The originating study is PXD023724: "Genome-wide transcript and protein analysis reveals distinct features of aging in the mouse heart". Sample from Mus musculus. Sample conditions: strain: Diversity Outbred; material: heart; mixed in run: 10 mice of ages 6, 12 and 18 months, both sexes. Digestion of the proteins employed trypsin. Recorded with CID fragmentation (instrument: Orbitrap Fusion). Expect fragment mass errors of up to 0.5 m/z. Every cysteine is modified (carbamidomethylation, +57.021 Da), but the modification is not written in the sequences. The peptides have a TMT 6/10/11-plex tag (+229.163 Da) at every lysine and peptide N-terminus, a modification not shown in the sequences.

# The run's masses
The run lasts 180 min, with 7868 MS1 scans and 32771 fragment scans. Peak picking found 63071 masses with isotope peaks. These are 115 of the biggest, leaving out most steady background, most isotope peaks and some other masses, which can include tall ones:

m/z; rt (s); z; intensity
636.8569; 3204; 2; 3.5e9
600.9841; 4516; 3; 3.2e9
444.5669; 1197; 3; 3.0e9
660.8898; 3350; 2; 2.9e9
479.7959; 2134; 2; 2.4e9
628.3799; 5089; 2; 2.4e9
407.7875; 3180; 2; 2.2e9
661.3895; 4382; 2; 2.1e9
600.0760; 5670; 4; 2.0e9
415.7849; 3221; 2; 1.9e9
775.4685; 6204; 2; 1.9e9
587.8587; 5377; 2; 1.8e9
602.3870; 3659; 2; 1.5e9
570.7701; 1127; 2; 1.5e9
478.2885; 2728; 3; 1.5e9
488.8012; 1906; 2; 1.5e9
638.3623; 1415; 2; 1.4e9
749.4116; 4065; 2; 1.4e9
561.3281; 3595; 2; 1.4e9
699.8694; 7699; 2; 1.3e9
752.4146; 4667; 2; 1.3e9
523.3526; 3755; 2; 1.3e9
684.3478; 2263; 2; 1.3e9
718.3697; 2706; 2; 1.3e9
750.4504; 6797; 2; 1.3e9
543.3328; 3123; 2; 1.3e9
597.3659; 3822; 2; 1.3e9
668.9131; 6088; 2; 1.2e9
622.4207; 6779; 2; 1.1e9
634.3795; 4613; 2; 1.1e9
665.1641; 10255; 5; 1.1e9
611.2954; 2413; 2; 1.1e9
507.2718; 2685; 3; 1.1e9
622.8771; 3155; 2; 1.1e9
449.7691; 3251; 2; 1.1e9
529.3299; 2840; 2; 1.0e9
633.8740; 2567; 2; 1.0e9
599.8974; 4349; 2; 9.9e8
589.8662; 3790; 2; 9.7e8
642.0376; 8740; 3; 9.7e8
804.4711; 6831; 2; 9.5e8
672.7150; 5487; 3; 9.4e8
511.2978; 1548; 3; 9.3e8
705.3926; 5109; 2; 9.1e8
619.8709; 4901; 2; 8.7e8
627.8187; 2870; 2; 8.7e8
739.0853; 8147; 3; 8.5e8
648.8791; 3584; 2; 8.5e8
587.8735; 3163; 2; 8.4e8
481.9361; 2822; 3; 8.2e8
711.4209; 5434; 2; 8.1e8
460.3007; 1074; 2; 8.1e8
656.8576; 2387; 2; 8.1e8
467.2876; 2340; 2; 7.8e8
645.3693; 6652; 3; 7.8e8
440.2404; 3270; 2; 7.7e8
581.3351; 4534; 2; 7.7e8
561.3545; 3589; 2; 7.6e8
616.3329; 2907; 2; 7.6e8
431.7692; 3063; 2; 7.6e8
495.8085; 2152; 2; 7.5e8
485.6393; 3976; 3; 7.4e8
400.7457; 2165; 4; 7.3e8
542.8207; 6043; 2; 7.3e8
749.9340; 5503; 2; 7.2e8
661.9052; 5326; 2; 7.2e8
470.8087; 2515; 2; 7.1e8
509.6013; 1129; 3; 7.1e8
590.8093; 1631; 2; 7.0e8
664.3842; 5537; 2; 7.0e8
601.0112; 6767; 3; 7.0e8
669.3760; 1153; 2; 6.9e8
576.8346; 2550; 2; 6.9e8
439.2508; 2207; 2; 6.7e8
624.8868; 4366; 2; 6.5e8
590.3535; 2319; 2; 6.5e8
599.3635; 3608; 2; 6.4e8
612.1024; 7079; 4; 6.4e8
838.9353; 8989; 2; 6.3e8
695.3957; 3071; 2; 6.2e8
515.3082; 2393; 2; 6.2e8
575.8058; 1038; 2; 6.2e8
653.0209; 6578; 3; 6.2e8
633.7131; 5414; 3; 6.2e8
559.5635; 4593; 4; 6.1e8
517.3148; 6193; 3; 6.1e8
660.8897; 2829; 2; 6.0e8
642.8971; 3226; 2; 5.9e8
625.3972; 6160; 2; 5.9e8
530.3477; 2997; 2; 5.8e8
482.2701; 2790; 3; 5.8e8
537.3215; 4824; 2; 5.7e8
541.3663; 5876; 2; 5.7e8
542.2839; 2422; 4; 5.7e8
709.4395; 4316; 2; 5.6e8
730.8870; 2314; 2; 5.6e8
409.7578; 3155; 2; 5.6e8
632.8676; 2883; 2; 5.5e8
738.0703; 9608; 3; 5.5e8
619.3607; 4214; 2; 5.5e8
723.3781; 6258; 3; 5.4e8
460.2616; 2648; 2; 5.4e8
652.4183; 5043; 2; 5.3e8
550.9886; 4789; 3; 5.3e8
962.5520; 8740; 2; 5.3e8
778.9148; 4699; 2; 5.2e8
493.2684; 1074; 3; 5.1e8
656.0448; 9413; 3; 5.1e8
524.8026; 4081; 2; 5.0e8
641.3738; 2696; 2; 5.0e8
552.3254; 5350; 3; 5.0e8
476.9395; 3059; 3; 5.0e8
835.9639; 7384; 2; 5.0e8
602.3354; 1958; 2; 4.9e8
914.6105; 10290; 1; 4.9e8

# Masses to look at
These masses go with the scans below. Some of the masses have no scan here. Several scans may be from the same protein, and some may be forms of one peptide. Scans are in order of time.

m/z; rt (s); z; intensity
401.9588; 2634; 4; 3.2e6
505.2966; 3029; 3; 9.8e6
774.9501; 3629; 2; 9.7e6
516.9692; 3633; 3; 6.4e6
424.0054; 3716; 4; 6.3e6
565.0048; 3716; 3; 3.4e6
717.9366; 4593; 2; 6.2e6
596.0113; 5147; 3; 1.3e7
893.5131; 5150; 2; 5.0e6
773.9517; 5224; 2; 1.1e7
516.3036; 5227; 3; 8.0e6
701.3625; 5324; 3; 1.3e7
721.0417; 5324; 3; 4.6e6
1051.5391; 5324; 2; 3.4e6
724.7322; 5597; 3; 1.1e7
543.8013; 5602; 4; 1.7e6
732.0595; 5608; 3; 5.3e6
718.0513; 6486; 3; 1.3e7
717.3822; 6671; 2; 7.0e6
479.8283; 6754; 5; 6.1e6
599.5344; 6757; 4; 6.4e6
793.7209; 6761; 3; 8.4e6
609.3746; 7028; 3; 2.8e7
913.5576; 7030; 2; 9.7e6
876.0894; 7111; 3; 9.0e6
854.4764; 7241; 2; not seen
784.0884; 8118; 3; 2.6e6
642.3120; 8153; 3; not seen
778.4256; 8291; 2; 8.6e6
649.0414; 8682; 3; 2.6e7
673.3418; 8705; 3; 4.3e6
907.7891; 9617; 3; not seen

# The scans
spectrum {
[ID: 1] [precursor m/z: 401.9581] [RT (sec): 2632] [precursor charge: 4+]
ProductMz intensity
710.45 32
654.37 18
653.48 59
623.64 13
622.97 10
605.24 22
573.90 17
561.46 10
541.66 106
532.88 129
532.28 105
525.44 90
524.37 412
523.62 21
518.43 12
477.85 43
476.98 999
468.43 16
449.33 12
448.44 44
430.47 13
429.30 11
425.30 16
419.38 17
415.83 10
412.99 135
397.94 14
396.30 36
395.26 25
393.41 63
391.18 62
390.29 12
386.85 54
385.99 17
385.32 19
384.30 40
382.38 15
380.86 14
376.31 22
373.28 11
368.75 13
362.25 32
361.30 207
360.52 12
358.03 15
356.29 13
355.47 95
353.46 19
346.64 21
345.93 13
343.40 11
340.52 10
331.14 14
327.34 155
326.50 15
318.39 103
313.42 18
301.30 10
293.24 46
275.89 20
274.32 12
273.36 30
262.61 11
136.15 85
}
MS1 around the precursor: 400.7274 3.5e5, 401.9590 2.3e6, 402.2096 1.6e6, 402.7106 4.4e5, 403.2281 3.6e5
Fragment assignments: 136.15 (immonium Y), 318.39 (y8+++ or b3-H2O++), 327.34 (b3++), 361.30 (b1), 362.25 (b1 iso1), 391.18 (b5++), 412.99 (y6++), 448.44 (y7++), 476.98 (y8++), 524.37 (y4 or b2), 532.28 (b7-H2O++ or y9-H2O++), 541.66 (y9++ or b7++), 653.48 (b3), 654.37 (b3 iso1), 710.45 (b4)
Suggested sequence: MYEGAYHVLHR, 99%
Protein: Monoglyceride lipase (Mgll, O35678)

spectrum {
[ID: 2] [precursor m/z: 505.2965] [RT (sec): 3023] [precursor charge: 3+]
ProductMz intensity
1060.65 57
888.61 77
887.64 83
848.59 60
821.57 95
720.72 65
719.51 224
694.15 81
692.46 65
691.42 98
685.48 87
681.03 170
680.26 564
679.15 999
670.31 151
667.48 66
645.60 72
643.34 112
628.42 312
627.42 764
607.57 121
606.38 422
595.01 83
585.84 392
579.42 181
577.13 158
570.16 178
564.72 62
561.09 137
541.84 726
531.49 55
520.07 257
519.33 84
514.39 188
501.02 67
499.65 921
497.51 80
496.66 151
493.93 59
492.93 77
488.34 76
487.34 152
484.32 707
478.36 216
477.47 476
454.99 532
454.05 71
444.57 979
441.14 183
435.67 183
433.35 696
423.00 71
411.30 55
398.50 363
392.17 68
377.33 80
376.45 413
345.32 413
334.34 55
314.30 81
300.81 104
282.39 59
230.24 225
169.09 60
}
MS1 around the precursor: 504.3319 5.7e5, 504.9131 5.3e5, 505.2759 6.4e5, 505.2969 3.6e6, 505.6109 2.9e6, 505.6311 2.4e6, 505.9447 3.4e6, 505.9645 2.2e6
Fragment assignments: 314.30 (b3++), 376.45 (y1), 398.50 (b5++), 444.57 (y6++), 454.99 (b6++), 477.47 (y2), 499.65 (precursor-H2O+++), 501.02 (y7++), 514.39 (b2), 519.33 (b7++), 561.09 (b8-H2O++ or y8-NH3++), 570.16 (b8++), 606.38 (y3), 607.57 (y3 iso1), 627.42 (b3), 628.42 (b3 iso1), 719.51 (y4), 887.64 (y6)
Suggested sequence: M(+15.99)HLPALETK, 98%
Protein: Dystrophin (Dmd, P11531)

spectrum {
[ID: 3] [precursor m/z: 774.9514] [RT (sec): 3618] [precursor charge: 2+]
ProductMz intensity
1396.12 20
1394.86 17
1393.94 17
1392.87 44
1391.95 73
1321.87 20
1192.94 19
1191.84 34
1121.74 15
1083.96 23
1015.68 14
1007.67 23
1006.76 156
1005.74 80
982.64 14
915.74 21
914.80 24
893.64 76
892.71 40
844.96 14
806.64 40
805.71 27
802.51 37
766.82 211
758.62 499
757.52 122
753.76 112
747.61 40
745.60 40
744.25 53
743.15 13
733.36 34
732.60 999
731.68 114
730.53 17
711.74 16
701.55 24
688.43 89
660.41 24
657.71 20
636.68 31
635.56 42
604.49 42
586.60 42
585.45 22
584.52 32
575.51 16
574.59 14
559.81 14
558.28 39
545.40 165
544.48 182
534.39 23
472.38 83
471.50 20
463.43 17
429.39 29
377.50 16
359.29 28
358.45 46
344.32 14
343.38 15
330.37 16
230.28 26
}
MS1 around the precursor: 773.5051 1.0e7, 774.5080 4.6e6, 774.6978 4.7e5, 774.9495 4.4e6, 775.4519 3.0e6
Fragment assignments: 330.37 (a1), 429.39 (b2), 534.39 (y3), 544.48 (b3), 635.56 (y4), 731.68 (y5-NH3), 766.82 (precursor-NH3++), 805.71 (y6), 892.71 (y7), 914.80 (b7), 1005.74 (y8), 1015.68 (b8), 1191.84 (y10), 1192.94 (y10 iso1)
Suggested sequence: QADLSGITGTK, 99%
Protein: Serine protease inhibitor A3M (Serpina3m, Q03734) (or a close relative)

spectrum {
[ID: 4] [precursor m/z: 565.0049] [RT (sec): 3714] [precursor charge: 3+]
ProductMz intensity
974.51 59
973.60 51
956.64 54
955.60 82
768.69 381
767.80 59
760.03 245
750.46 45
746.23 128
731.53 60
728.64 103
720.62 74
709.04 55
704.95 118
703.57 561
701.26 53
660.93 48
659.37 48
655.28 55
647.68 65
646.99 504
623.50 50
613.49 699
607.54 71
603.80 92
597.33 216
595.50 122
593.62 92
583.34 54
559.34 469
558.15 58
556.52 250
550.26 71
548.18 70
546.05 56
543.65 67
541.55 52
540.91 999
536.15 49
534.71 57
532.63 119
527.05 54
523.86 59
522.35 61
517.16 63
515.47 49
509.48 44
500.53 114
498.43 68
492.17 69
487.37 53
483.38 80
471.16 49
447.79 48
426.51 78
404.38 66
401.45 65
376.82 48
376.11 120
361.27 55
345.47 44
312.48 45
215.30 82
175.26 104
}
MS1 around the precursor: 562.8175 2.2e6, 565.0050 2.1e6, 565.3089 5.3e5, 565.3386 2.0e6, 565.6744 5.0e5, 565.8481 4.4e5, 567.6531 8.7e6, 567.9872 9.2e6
Fragment assignments: 175.26 (y1), 401.45 (y3), 487.37 (b2), 500.53 (y4), 540.91 (b7++), 559.34 (precursor-H2O+++), 597.33 (b8++), 603.80 (y10++), 613.49 (y5), 646.99 (b9++), 703.57 (b10++), 720.62 (b4-H2O), 728.64 (y6), 760.03 (b11++), 955.60 (y8), 956.64 (y8 iso1)
Suggested sequence: TRHNNLDLVIIR, 99%
Protein: Isocitrate dehydrogenase [NAD] subunit, mitochondrial (Idh3b, Q91VA7)

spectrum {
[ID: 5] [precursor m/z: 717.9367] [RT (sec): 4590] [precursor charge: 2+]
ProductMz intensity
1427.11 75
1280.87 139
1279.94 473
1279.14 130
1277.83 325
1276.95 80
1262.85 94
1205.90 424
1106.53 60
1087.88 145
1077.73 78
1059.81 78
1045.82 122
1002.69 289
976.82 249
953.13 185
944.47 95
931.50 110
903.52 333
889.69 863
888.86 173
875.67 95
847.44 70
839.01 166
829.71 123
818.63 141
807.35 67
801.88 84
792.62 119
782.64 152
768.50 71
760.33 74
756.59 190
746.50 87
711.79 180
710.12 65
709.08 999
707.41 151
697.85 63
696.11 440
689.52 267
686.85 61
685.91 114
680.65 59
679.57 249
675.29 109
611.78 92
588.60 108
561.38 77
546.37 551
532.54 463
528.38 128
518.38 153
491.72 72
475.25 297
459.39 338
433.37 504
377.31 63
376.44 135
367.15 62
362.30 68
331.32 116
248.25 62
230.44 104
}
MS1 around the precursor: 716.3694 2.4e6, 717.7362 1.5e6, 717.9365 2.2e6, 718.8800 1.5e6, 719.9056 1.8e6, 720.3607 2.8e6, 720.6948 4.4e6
Fragment assignments: 331.32 (b1), 376.44 (y1), 433.37 (y2), 459.39 (b2), 518.38 (a3), 528.38 (b3-H2O), 532.54 (y3), 546.37 (b3), 679.57 (y4), 680.65 (y4 iso1), 709.08 (precursor-H2O++), 756.59 (b5), 792.62 (y5), 875.67 (a6), 889.69 (y6), 903.52 (b6), 976.82 (y7), 1002.69 (b7), 1059.81 (b8)
Suggested sequence: TQSPIFVGK, 50%; or TQSPLFVGK, 50%
I/L variants: identical fragment masses.
Protein: Alpha-1-antitrypsin 1-3 (Serpina1c, Q00896) (or a close relative)

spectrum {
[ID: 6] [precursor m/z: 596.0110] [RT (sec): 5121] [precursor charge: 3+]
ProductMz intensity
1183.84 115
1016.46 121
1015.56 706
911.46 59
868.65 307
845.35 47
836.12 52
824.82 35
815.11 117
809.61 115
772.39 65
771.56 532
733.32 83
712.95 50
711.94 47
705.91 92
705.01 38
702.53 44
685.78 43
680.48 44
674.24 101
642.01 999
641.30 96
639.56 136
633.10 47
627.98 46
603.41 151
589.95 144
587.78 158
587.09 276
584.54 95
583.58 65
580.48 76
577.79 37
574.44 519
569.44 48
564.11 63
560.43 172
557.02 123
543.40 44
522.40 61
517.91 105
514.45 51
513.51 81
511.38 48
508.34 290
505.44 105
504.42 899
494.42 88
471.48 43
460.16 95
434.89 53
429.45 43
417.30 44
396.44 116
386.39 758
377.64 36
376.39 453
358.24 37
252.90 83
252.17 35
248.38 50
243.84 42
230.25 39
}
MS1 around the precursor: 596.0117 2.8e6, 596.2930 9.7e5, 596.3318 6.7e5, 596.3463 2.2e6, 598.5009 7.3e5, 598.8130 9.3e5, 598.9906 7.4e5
Fragment assignments: 252.90 (y2++), 358.24 (b1), 376.39 (y1), 386.39 (y5++), 429.45 (b2), 434.89 (b7++), 460.16 (y6++), 504.42 (y2), 505.44 (y2 iso1), 557.02 (b9++), 574.44 (y9++), 583.58 (b10-H2O++), 603.41 (y3), 633.10 (b11-H2O++), 639.56 (b4), 642.01 (b11++), 705.91 (b12++ or y12-H2O++), 771.56 (y5), 772.39 (y5 iso1), 868.65 (b7), 1015.56 (b8), 1016.46 (b8 iso1), 1183.84 (b10)
Suggested sequence: QAPIGGDFPAVQK, 99%
Protein: Dystrophin (Dmd, P11531)

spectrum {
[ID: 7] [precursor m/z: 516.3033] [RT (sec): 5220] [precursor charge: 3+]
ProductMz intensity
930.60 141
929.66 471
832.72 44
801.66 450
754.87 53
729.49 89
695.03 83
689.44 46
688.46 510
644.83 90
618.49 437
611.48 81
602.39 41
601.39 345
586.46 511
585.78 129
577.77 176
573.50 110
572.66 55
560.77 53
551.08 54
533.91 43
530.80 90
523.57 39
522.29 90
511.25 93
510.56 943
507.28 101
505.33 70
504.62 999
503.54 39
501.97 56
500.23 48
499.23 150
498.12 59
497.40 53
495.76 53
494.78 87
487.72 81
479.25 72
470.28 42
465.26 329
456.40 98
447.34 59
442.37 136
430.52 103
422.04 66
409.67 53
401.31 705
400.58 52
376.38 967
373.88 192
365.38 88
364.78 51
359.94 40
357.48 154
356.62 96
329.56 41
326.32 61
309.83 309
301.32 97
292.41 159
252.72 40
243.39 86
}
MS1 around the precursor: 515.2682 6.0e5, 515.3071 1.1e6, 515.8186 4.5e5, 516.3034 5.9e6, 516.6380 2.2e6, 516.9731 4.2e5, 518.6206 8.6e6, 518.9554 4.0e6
Fragment assignments: 301.32 (a1), 309.83 (y3++), 373.88 (y4++), 376.38 (y1), 401.31 (b5++), 430.52 (y5++), 442.37 (b2), 456.40 (b6-H2O++), 465.26 (b6++), 504.62 (y2), 510.56 (precursor-H2O+++), 522.29 (b7++), 573.50 (b3), 586.46 (b8++), 618.49 (y3), 688.46 (b4), 689.44 (b4 iso1), 729.49 (y4-NH3), 801.66 (b5), 929.66 (b6), 930.60 (b6 iso1)
Suggested sequence: VLMDLQNQK, 99%
Protein: Dystrophin (Dmd, P11531)

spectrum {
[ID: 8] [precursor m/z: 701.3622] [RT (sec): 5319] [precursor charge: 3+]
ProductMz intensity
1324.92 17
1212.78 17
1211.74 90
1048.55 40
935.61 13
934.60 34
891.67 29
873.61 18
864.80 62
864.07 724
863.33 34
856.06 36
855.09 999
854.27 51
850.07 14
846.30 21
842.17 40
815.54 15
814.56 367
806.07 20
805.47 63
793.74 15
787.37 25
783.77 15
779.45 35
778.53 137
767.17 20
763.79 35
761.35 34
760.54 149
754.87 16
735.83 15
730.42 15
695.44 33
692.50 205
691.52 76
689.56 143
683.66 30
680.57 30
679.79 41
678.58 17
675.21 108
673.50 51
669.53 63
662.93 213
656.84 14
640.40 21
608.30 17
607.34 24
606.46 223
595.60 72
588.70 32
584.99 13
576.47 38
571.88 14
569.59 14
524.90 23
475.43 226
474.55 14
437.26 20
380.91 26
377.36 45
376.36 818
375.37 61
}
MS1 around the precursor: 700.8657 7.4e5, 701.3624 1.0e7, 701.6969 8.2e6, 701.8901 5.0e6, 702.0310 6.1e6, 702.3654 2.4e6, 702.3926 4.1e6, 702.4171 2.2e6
Fragment assignments: 376.36 (y1), 377.36 (y1 iso1), 475.43 (y2), 524.90 (b7++), 576.47 (y3), 606.46 (b8++), 662.93 (b9++), 673.50 (y4-H2O), 691.52 (y4), 695.44 (precursor-H2O+++), 760.54 (y5-H2O), 761.35 (y5-H2O iso1), 778.53 (y5), 779.45 (y5 iso1), 787.37 (b5), 805.47 (b12-H2O++), 814.56 (b12++), 855.09 (b13-H2O++), 864.07 (b13++), 891.67 (y6), 934.60 (b6), 935.61 (b6 iso1), 1048.55 (b7), 1211.74 (b8), 1212.78 (b8 iso1)
Suggested sequence: EQQN(+0.98)GFNYLSDTVK, 90%
Protein: Dystrophin (Dmd, P11531)

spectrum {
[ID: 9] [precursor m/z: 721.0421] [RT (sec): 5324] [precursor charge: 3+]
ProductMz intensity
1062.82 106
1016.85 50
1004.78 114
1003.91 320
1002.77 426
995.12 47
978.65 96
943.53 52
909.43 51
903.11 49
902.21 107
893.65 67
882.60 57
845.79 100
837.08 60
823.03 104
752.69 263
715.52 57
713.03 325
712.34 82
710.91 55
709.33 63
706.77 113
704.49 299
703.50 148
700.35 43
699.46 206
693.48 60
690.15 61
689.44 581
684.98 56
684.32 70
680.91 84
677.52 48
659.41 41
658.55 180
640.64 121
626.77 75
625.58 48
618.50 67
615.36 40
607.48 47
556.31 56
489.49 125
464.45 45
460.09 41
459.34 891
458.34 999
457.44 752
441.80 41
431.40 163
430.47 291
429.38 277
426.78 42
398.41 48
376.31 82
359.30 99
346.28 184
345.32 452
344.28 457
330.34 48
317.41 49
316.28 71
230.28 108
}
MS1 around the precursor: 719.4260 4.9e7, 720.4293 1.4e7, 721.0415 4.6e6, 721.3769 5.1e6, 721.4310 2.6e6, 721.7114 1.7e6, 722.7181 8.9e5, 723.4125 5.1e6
Fragment assignments: 359.30 (b1 or y1-NH3), 376.31 (y1), 398.41 (b5++), 426.78 (b6++), 441.80 (y5++), 489.49 (y2), 618.50 (y3), 640.64 (b9++), 658.55 (b4), 659.41 (b4 iso1), 713.03 (b10-H2O++), 752.69 (y10++), 845.79 (y12++), 882.60 (y5), 902.21 (y13++)
Suggested sequence: ELGEHGLYEYTELK + a sodium ion in place of a proton (+21.982 Da) (site open), 40%
Protein: Aldehyde dehydrogenase 1A1 (Aldh1a1, P24549) (or a close relative), if the peptide is right

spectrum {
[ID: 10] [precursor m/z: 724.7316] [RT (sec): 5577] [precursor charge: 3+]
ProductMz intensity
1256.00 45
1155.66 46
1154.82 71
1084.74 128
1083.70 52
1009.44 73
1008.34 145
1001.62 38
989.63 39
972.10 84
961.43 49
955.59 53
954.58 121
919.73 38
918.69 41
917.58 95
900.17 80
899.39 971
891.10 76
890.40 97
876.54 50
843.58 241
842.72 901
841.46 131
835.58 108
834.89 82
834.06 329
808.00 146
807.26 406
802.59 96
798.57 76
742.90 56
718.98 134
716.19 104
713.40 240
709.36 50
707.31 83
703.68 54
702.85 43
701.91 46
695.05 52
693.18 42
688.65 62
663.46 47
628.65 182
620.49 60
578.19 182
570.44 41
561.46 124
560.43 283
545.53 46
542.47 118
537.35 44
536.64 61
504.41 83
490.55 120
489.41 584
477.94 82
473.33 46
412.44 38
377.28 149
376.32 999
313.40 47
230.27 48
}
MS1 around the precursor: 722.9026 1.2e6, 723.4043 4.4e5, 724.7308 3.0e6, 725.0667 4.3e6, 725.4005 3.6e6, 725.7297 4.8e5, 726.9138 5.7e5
Fragment assignments: 376.32 (y1), 377.28 (y1 iso1), 477.94 (b8++), 489.41 (y2), 490.55 (y2 iso1), 542.47 (b9++ or y3-H2O), 545.53 (y8++), 560.43 (y3), 561.46 (y3 iso1), 578.19 (b10++), 628.65 (b11++), 701.91 (y11++), 718.98 (precursor-H2O+++), 742.90 (b13++), 802.59 (y5), 807.26 (b14++), 841.46 (b7), 842.72 (b15++), 899.39 (b16++), 917.58 (y6), 918.69 (y6 iso1), 954.58 (b8), 955.59 (b8 iso1), 1001.62 (y7-NH3), 1083.70 (b9)
Suggested sequence: GPDGLTALEATDNQAIK, 99%
Protein: Myotrophin (Mtpn, P62774)

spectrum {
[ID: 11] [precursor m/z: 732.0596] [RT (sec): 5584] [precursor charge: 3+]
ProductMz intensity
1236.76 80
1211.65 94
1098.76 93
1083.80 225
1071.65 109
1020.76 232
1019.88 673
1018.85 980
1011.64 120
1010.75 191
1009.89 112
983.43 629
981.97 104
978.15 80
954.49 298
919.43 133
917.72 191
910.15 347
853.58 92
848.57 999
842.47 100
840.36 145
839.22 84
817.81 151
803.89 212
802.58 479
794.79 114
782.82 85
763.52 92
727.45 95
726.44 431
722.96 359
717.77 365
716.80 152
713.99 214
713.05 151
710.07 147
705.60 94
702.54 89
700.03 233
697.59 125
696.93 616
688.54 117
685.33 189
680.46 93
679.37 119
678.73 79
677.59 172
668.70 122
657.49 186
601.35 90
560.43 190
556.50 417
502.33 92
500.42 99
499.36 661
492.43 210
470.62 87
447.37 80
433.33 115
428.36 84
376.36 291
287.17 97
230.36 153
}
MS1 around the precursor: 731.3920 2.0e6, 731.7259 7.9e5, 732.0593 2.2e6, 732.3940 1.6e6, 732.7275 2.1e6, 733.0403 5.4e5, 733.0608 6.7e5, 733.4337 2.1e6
Against scan 10, the neutral mass is about 21.98 Da heavier. Recurring here: scan 10's b9, y1, y3 and y5. Moved by the same mass, divided by the ion's charge: that scan's b15++ to 853.58, b16++ to 910.15, y8++ to 556.50, y11++ to 713.05.
Fragment assignments: 287.17 (b1), 376.36 (y1), 499.36 (b3), 500.42 (b3 iso1), 556.50 (y8++), 560.43 (y3), 677.59 (y10++), 688.54 (y4), 696.93 (b12++), 713.05 (y11++), 726.44 (precursor-H2O+++), 763.52 (y12++), 802.58 (y5), 848.57 (y14++), 853.58 (b15++), 910.15 (b16++), 954.49 (y16++ or b8), 1083.80 (b9)
Suggested sequence: GPDGLTALEATDNQAIK plus a sodium ion in place of a proton (+21.982 Da), site not determined, 90%
Protein: Myotrophin (Mtpn, P62774)

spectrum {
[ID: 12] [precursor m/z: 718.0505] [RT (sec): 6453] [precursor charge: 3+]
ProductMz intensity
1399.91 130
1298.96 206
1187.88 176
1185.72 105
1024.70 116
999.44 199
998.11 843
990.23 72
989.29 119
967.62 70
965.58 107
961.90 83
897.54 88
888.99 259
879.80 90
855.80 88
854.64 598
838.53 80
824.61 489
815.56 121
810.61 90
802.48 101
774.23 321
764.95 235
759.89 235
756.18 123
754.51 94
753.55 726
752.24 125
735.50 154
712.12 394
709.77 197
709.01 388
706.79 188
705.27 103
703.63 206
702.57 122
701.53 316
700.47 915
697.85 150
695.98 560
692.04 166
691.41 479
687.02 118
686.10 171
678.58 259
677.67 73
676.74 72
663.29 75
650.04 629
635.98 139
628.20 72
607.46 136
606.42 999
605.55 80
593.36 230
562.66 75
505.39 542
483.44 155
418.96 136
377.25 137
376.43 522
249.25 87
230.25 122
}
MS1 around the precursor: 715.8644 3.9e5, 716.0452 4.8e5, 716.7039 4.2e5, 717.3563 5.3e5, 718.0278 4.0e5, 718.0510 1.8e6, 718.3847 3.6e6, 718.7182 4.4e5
Fragment assignments: 376.43 (y1), 377.25 (y1 iso1), 418.96 (b4++), 483.44 (b5++), 505.39 (y2), 593.36 (b7++), 606.42 (y3), 607.46 (y3 iso1), 650.04 (b8++), 691.41 (b9-H2O++), 700.47 (b9++), 712.12 (precursor-H2O+++), 735.50 (b3), 753.55 (y4), 754.51 (y4 iso1), 774.23 (b10++), 802.48 (y11++), 815.56 (b11-H2O++), 824.61 (b11++), 854.64 (y5), 855.80 (y5 iso1), 888.99 (b12++), 965.58 (b5), 967.62 (y6), 1024.70 (y7), 1185.72 (b7), 1187.88 (y8), 1399.91 (b9)
Suggested sequence: YRWTEYGLTFTEK, 99%
Protein: Non-selective voltage-gated ion channel VDAC1 (Vdac1, Q60932)

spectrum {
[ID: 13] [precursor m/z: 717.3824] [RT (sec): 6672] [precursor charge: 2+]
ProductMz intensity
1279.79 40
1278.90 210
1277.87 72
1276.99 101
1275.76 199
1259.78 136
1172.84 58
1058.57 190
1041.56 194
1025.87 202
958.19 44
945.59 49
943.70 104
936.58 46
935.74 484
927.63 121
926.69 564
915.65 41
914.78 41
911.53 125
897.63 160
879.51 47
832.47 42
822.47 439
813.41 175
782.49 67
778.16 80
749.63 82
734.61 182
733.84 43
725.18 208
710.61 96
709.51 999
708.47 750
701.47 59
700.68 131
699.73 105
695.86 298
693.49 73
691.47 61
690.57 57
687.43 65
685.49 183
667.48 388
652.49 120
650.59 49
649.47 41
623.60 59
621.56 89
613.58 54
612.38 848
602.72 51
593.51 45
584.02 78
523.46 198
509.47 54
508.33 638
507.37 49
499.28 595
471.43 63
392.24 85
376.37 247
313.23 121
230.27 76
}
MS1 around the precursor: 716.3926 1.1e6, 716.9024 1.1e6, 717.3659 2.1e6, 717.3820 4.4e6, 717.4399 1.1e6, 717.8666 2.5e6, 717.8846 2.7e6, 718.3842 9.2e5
Fragment assignments: 392.24 (y3-NH3), 508.33 (b2), 509.47 (b2 iso1), 593.51 (a3), 621.56 (b3), 700.68 (y5), 708.47 (precursor-H2O++), 734.61 (b4), 813.41 (y6), 879.51 (b5-H2O), 897.63 (b5), 926.69 (y7), 927.63 (y7 iso1), 1025.87 (b6), 1041.56 (y8), 1172.84 (b7), 1259.78 (b8)
Suggested sequence: YDLIYQFSR, 99%
Protein: Complement component C6 (C6, E9Q6D8)

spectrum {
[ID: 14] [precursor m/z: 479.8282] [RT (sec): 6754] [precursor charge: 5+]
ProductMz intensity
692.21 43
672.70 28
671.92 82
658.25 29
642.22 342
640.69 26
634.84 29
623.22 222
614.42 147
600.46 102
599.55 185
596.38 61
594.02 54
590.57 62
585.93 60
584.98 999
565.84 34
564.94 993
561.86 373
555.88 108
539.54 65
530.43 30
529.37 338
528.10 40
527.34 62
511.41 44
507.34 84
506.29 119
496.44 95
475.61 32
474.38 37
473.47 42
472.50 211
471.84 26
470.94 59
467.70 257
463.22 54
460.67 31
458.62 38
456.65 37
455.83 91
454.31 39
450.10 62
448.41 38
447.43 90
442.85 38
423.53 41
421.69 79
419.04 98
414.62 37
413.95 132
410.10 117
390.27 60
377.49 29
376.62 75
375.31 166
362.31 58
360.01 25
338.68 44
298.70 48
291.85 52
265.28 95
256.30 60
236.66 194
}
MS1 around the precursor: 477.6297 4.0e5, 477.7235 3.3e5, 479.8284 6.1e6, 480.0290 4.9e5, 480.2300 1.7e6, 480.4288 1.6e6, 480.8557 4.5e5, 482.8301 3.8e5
Fragment assignments: 265.28 (y5++), 375.31 (y3), 419.04 (b5++), 447.43 (b6++), 472.50 (y4), 473.47 (y4 iso1), 496.44 (b2), 511.41 (y5-H2O), 529.37 (y5), 530.43 (y5 iso1), 555.88 (y10-H2O++), 564.94 (y10++), 584.98 (b8++), 600.46 (y6), 614.42 (y11++), 671.92 (y12++)
Suggested sequence: EHINLGCDVDFDIAGPSIR + a calcium ion in place of two protons (+37.947 Da) (site open), 90%
Protein: Non-selective voltage-gated ion channel VDAC1 (Vdac1, Q60932)

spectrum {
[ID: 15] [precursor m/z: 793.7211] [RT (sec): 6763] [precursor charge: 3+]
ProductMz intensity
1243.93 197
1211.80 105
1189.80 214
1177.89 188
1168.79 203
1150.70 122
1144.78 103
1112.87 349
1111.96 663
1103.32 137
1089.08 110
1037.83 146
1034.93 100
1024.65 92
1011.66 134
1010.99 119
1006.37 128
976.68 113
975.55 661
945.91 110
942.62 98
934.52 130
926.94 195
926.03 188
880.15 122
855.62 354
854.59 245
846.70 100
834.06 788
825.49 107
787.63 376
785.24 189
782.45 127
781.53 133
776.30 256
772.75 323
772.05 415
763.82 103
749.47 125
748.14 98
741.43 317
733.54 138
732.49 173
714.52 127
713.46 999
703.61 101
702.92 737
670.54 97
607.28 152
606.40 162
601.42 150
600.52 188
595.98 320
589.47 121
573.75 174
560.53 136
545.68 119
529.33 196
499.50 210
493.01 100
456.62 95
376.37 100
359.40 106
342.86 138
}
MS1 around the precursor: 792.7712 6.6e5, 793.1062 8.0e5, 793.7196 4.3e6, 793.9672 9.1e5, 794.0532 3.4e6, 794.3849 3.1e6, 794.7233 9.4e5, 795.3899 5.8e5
Relative to scan 14, the neutral mass is about 15.96 Da lighter. Shared peaks include scan 14's y5 and y6. Moved by the same mass, divided by the ion's charge: that scan's y11++ to 606.40.
Fragment assignments: 359.40 (b1), 529.33 (y5), 600.52 (y6), 606.40 (y11++), 702.92 (b10++), 713.46 (y7), 714.52 (y7 iso1), 772.75 (y14++), 776.30 (b11++), 834.06 (b12++), 926.03 (b14++), 942.62 (y17++), 975.55 (y9), 976.68 (y9 iso1), 1010.99 (y18++), 1103.32 (b18++), 1150.70 (b8-H2O), 1168.79 (b8), 1211.80 (y11)
Suggested sequence: EHINLGCDVDFDIAGPSIR with a sodium ion in place of a proton (+21.982 Da) (unlocalised), 90%
Protein: Non-selective voltage-gated ion channel VDAC1 (Vdac1, Q60932)

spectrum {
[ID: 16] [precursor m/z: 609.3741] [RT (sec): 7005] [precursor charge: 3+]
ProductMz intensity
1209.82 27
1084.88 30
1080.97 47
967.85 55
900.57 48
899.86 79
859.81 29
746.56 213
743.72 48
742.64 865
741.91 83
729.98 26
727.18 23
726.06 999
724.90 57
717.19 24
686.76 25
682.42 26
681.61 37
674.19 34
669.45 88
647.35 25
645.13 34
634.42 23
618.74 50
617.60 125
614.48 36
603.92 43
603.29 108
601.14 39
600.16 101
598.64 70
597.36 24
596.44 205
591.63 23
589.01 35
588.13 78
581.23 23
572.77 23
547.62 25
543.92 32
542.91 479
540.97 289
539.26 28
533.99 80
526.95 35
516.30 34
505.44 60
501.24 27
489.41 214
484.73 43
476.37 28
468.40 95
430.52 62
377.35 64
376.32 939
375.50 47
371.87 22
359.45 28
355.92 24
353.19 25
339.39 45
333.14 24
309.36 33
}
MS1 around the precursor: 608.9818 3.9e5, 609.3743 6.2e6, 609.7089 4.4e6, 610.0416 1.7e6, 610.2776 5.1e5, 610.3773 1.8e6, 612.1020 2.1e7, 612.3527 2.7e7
Fragment assignments: 376.32 (y1), 377.35 (y1 iso1), 489.41 (y2), 533.99 (y7-H2O++), 540.97 (b8++), 542.91 (y7++), 596.44 (b4-H2O or b9-H2O++), 614.48 (b4), 617.60 (y3), 618.74 (y3 iso1), 669.45 (b10++), 726.06 (b11++), 742.64 (b5 or y11++), 746.56 (y4), 859.81 (y5), 967.85 (b7), 1080.97 (b8), 1084.88 (y7), 1209.82 (b9)
Suggested sequence: LSALQPQIEQLK, 99%
Protein: Dystrophin (Dmd, P11531)

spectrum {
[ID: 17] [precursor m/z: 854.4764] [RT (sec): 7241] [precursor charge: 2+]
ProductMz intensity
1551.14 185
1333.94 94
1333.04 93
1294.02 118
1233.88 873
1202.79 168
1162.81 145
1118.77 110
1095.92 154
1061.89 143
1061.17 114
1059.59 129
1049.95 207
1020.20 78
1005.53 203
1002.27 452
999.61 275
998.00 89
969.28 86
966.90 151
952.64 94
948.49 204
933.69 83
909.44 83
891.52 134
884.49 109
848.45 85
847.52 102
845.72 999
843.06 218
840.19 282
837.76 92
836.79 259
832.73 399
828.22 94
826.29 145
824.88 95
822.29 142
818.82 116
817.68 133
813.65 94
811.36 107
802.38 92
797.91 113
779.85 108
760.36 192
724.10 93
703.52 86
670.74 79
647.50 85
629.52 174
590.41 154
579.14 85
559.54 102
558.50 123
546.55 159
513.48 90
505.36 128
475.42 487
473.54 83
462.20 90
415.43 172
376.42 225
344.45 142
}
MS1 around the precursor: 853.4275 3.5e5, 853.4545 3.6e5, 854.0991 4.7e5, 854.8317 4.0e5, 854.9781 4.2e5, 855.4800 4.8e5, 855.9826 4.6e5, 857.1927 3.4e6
Fragment assignments: 344.45 (b1), 376.42 (y1), 415.43 (b2), 475.42 (y2), 546.55 (b3), 590.41 (y3), 629.52 (b4-H2O), 647.50 (b4), 703.52 (y4), 760.36 (b5), 817.68 (y5), 845.72 (precursor-H2O++), 891.52 (b6), 948.49 (y6), 1005.53 (b7), 1061.89 (y7), 1118.77 (b8), 1162.81 (y8), 1233.88 (b9), 1294.02 (y9)
Suggested sequence: NAMTLMNLDVK, 99%
Protein: Protein mono-ADP-ribosyltransferase PARP3 (Parp3, Q3ULW8)

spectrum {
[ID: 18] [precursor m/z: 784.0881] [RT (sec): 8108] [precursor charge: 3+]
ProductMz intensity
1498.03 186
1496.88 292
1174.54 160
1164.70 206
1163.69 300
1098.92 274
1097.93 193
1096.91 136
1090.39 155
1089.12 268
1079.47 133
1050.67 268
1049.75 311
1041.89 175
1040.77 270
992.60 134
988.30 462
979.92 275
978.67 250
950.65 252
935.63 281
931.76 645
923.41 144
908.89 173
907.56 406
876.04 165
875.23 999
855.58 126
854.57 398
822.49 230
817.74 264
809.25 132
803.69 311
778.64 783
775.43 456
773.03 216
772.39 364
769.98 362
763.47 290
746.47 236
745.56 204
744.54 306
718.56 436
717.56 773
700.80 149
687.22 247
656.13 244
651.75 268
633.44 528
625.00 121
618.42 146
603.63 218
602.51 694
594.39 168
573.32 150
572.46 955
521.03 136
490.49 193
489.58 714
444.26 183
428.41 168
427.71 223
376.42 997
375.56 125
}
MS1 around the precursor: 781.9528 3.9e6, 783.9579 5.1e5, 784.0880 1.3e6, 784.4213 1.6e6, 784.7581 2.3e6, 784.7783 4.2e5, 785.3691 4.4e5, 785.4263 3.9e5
Fragment assignments: 376.42 (y1), 444.26 (b2), 489.58 (y2), 490.49 (y2 iso1), 521.03 (y7++), 594.39 (y8++), 602.51 (y3), 603.63 (y3 iso1), 651.75 (y9++), 656.13 (b9++), 687.22 (y10++), 717.56 (y4), 718.56 (y4 iso1), 744.54 (b4), 817.74 (b12++), 854.57 (y5), 855.58 (y5 iso1), 875.23 (b13++), 907.56 (b5), 931.76 (b14++), 950.65 (a6), 978.67 (b6), 988.30 (b15++), 1040.77 (y7), 1041.89 (y7 iso1), 1049.75 (b7), 1163.69 (b8), 1164.70 (b8 iso1), 1496.88 (b11), 1498.03 (b11 iso1)
Suggested sequence: LTWNYAANFGEHDLLK, 99%
Protein: Intermembrane lipid transfer protein VPS13C (Vps13c, Q8BX70)

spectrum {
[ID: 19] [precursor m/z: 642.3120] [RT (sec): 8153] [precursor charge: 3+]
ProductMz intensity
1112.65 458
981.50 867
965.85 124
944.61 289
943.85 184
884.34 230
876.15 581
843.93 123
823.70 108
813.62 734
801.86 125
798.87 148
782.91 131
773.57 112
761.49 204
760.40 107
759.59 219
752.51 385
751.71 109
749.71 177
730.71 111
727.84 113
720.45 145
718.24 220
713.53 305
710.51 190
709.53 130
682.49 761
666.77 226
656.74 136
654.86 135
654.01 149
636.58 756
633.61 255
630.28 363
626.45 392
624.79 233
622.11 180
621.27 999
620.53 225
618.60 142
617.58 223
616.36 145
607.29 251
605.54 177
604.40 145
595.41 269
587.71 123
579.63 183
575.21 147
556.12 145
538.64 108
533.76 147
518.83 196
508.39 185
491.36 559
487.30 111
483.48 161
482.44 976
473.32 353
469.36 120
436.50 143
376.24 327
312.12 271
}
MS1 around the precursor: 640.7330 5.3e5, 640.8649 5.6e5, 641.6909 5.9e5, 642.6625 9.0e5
Fragment assignments: 312.12 (y2), 482.44 (y4), 483.48 (y4 iso1), 508.39 (b2), 587.71 (y10++), 595.41 (y5), 621.27 (b3), 622.11 (b3 iso1), 636.58 (precursor-H2O+++), 682.49 (y6), 709.53 (y12++), 713.53 (b10-H2O++), 752.51 (b4), 813.62 (y7), 876.15 (b13++), 944.61 (y8), 981.50 (b6), 1112.65 (b7)
Suggested sequence: YDLMNDMMSLGIHR, 99%
Protein: 2-methoxy-6-polyprenyl-1,4-benzoquinol methylase, mitochondrial (Coq5, Q9CXI0)

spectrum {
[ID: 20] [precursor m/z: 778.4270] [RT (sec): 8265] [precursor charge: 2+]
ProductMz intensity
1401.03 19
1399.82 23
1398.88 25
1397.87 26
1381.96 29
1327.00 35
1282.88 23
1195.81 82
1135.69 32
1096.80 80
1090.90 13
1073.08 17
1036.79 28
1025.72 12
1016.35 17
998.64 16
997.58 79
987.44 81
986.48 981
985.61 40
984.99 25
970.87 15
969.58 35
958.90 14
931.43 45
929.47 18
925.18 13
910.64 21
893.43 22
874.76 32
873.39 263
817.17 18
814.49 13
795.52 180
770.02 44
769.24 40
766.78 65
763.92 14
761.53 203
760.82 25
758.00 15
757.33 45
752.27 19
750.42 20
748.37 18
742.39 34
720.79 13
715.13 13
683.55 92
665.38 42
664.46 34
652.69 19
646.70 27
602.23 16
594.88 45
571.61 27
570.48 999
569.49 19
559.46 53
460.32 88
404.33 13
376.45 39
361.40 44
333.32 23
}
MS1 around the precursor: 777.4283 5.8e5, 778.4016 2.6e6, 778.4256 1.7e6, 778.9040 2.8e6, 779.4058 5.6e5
Fragment assignments: 333.32 (a1), 361.40 (b1), 460.32 (b2), 559.46 (b3), 761.53 (b5), 795.52 (y6), 910.64 (y7), 997.58 (y8), 998.64 (y8 iso1), 1036.79 (b7), 1096.80 (y9), 1135.69 (b8), 1195.81 (y10), 1282.88 (b9), 1381.96 (b10)
Suggested sequence: MVVSDFQVFVR, 99%
Protein: Monoglyceride lipase (Mgll, O35678)

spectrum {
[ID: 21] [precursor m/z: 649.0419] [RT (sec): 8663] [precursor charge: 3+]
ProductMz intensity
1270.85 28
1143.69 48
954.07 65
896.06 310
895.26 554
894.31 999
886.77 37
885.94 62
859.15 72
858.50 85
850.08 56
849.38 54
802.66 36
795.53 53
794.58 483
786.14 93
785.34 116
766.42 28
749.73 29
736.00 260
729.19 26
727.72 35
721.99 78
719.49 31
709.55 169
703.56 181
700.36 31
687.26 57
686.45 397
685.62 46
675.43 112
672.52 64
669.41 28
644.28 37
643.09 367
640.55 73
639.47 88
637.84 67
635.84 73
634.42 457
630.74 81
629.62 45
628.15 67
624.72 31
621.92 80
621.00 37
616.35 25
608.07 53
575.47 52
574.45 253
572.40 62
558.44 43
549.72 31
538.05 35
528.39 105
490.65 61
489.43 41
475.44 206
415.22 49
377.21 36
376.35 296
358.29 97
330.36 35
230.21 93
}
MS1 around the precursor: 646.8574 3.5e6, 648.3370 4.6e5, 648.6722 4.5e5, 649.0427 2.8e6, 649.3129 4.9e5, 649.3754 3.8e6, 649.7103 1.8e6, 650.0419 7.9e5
Fragment assignments: none made
Suggested sequence: unknown

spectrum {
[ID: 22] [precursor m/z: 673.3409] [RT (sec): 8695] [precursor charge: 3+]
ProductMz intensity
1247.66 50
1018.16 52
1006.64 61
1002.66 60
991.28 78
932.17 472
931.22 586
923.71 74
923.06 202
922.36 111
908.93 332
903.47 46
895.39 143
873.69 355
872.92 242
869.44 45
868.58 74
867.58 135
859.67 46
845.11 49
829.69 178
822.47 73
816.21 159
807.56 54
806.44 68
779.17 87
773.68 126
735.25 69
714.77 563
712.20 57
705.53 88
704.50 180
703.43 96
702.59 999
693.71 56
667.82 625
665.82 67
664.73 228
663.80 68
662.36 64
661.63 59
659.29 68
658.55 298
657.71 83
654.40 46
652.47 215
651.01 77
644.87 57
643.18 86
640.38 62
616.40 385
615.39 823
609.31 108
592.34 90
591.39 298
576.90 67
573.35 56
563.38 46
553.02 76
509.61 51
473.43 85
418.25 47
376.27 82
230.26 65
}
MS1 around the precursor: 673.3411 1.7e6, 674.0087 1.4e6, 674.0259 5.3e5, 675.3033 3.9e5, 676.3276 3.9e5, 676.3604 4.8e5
Fragment assignments: 563.38 (a3), 573.35 (b3-H2O), 591.39 (b3), 592.34 (b3 iso1), 615.39 (y5), 616.40 (y5 iso1), 657.71 (y11++), 667.82 (precursor-H2O+++), 702.59 (b10++), 704.50 (b4), 705.53 (b4 iso1), 714.77 (y12++), 779.17 (y13++), 816.21 (b12++), 829.69 (y14++), 867.58 (b5), 868.58 (b5 iso1), 872.92 (b13++), 922.36 (b14++)
Suggested sequence: MTELYQSLADLNNVR plus a sodium ion in place of a proton (+21.982 Da), site not determined, 90%
Protein: Dystrophin (Dmd, P11531)

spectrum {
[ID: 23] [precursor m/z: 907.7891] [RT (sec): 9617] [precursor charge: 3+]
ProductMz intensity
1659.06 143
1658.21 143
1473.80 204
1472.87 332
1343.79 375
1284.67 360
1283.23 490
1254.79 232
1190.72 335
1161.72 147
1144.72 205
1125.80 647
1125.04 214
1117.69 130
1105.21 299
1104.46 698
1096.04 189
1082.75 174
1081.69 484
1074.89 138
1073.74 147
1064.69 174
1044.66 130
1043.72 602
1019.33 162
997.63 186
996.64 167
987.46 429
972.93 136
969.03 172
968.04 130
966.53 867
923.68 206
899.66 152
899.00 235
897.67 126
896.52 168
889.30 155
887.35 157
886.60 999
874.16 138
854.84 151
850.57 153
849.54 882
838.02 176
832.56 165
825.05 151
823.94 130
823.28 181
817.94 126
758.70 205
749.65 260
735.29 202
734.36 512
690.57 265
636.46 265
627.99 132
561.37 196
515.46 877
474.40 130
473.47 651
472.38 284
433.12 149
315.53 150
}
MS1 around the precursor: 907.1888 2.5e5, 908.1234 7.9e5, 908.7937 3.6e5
Fragment assignments: 473.47 (y2), 474.40 (y2 iso1), 515.46 (b3), 636.46 (y3), 749.65 (y4), 825.05 (y11++), 832.56 (b6), 887.35 (b13++), 889.30 (y12++), 1019.33 (y14++), 1043.72 (b16++), 1073.74 (b8), 1104.46 (y16++), 1125.04 (b17++), 1161.72 (y17++)
Suggested sequence: LGDGLFLQCCEEVAELYPK plus a sodium ion in place of a proton (+21.982 Da), site not determined, 90%
Protein: Isocitrate dehydrogenase [NAD] subunit, mitochondrial (Idh3b, Q91VA7)

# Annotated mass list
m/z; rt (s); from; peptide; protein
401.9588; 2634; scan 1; MYEGAYHVLHR; Mgll
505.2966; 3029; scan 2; M(+15.99)HLPALETK; Dmd
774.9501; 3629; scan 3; QADLSGITGTK; Serpina3m (or a close relative)
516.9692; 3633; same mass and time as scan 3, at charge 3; QADLSGITGTK; Serpina3m (or a close relative)
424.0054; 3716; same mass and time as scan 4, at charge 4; TRHNNLDLVIIR; Idh3b
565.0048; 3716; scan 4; TRHNNLDLVIIR; Idh3b
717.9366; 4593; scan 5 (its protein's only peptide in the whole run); TQSPIFVGK (I or L uncertain); Serpina1c (or a close relative) (rests on one peptide)
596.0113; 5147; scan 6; QAPIGGDFPAVQK; Dmd
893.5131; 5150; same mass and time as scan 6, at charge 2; QAPIGGDFPAVQK; Dmd
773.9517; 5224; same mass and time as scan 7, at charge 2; VLMDLQNQK; Dmd
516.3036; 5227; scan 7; VLMDLQNQK; Dmd
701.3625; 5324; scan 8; EQQN(+0.98)GFNYLSDTVK; Dmd
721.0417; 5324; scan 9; ELGEHGLYEYTELK and a sodium ion in place of a proton (+21.982 Da), position not fixed by the fragments (only a guess); Aldh1a1 (or a close relative), if the peptide is right
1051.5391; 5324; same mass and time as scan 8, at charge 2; EQQN(+0.98)GFNYLSDTVK; Dmd
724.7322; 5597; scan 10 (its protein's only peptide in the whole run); GPDGLTALEATDNQAIK; Mtpn (rests on one peptide)
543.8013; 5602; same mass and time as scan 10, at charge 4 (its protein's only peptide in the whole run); GPDGLTALEATDNQAIK; Mtpn (rests on one peptide)
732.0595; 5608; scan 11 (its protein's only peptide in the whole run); GPDGLTALEATDNQAIK plus a sodium ion in place of a proton (+21.982 Da), site not determined; Mtpn (rests on one peptide)
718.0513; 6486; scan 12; YRWTEYGLTFTEK; Vdac1
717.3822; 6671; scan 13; YDLIYQFSR; C6
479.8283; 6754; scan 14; EHINLGCDVDFDIAGPSIR with a calcium ion in place of two protons (+37.947 Da) (unlocalised); Vdac1
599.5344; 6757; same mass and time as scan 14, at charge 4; EHINLGCDVDFDIAGPSIR, carrying a calcium ion in place of two protons (+37.947 Da) at an undetermined site; Vdac1
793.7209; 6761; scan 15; EHINLGCDVDFDIAGPSIR, carrying a sodium ion in place of a proton (+21.982 Da) at an undetermined site; Vdac1
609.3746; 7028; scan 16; LSALQPQIEQLK; Dmd
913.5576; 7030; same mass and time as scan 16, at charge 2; LSALQPQIEQLK; Dmd
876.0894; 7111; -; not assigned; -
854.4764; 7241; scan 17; NAMTLMNLDVK; Parp3
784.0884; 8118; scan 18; LTWNYAANFGEHDLLK; Vps13c
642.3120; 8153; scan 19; YDLMNDMMSLGIHR; Coq5
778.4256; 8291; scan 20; MVVSDFQVFVR; Mgll
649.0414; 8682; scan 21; not assigned; -
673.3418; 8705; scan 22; MTELYQSLADLNNVR plus a sodium ion in place of a proton (+21.982 Da), site not determined; Dmd
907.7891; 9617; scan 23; LGDGLFLQCCEEVAELYPK, carrying a sodium ion in place of a proton (+21.982 Da) at an undetermined site; Idh3b

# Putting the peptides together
- Scans 1 and 20: 2 peptides of Monoglyceride lipase (Mgll, O35678). These scans cover residues 88-98 and 263-273 of its 303 residues.
- Scans 2, 6, 7, 8, 16 and 22: 6 peptides of Dystrophin (Dmd, P11531). These scans cover residues 450-458, 882-893, 993-1006, 1485-1493, 2824-2836 and 3081-3095 of its 3678 residues.
- Scans 4 and 23: 2 peptides of Isocitrate dehydrogenase [NAD] subunit, mitochondrial (Idh3b, Q91VA7). These scans cover residues 152-163 and 223-241 of its 384 residues.
- Scans 12, 14 and 15: 2 peptides of Non-selective voltage-gated ion channel VDAC1 (Vdac1, Q60932). These scans cover residues 75-87 and 134-152 of its 296 residues.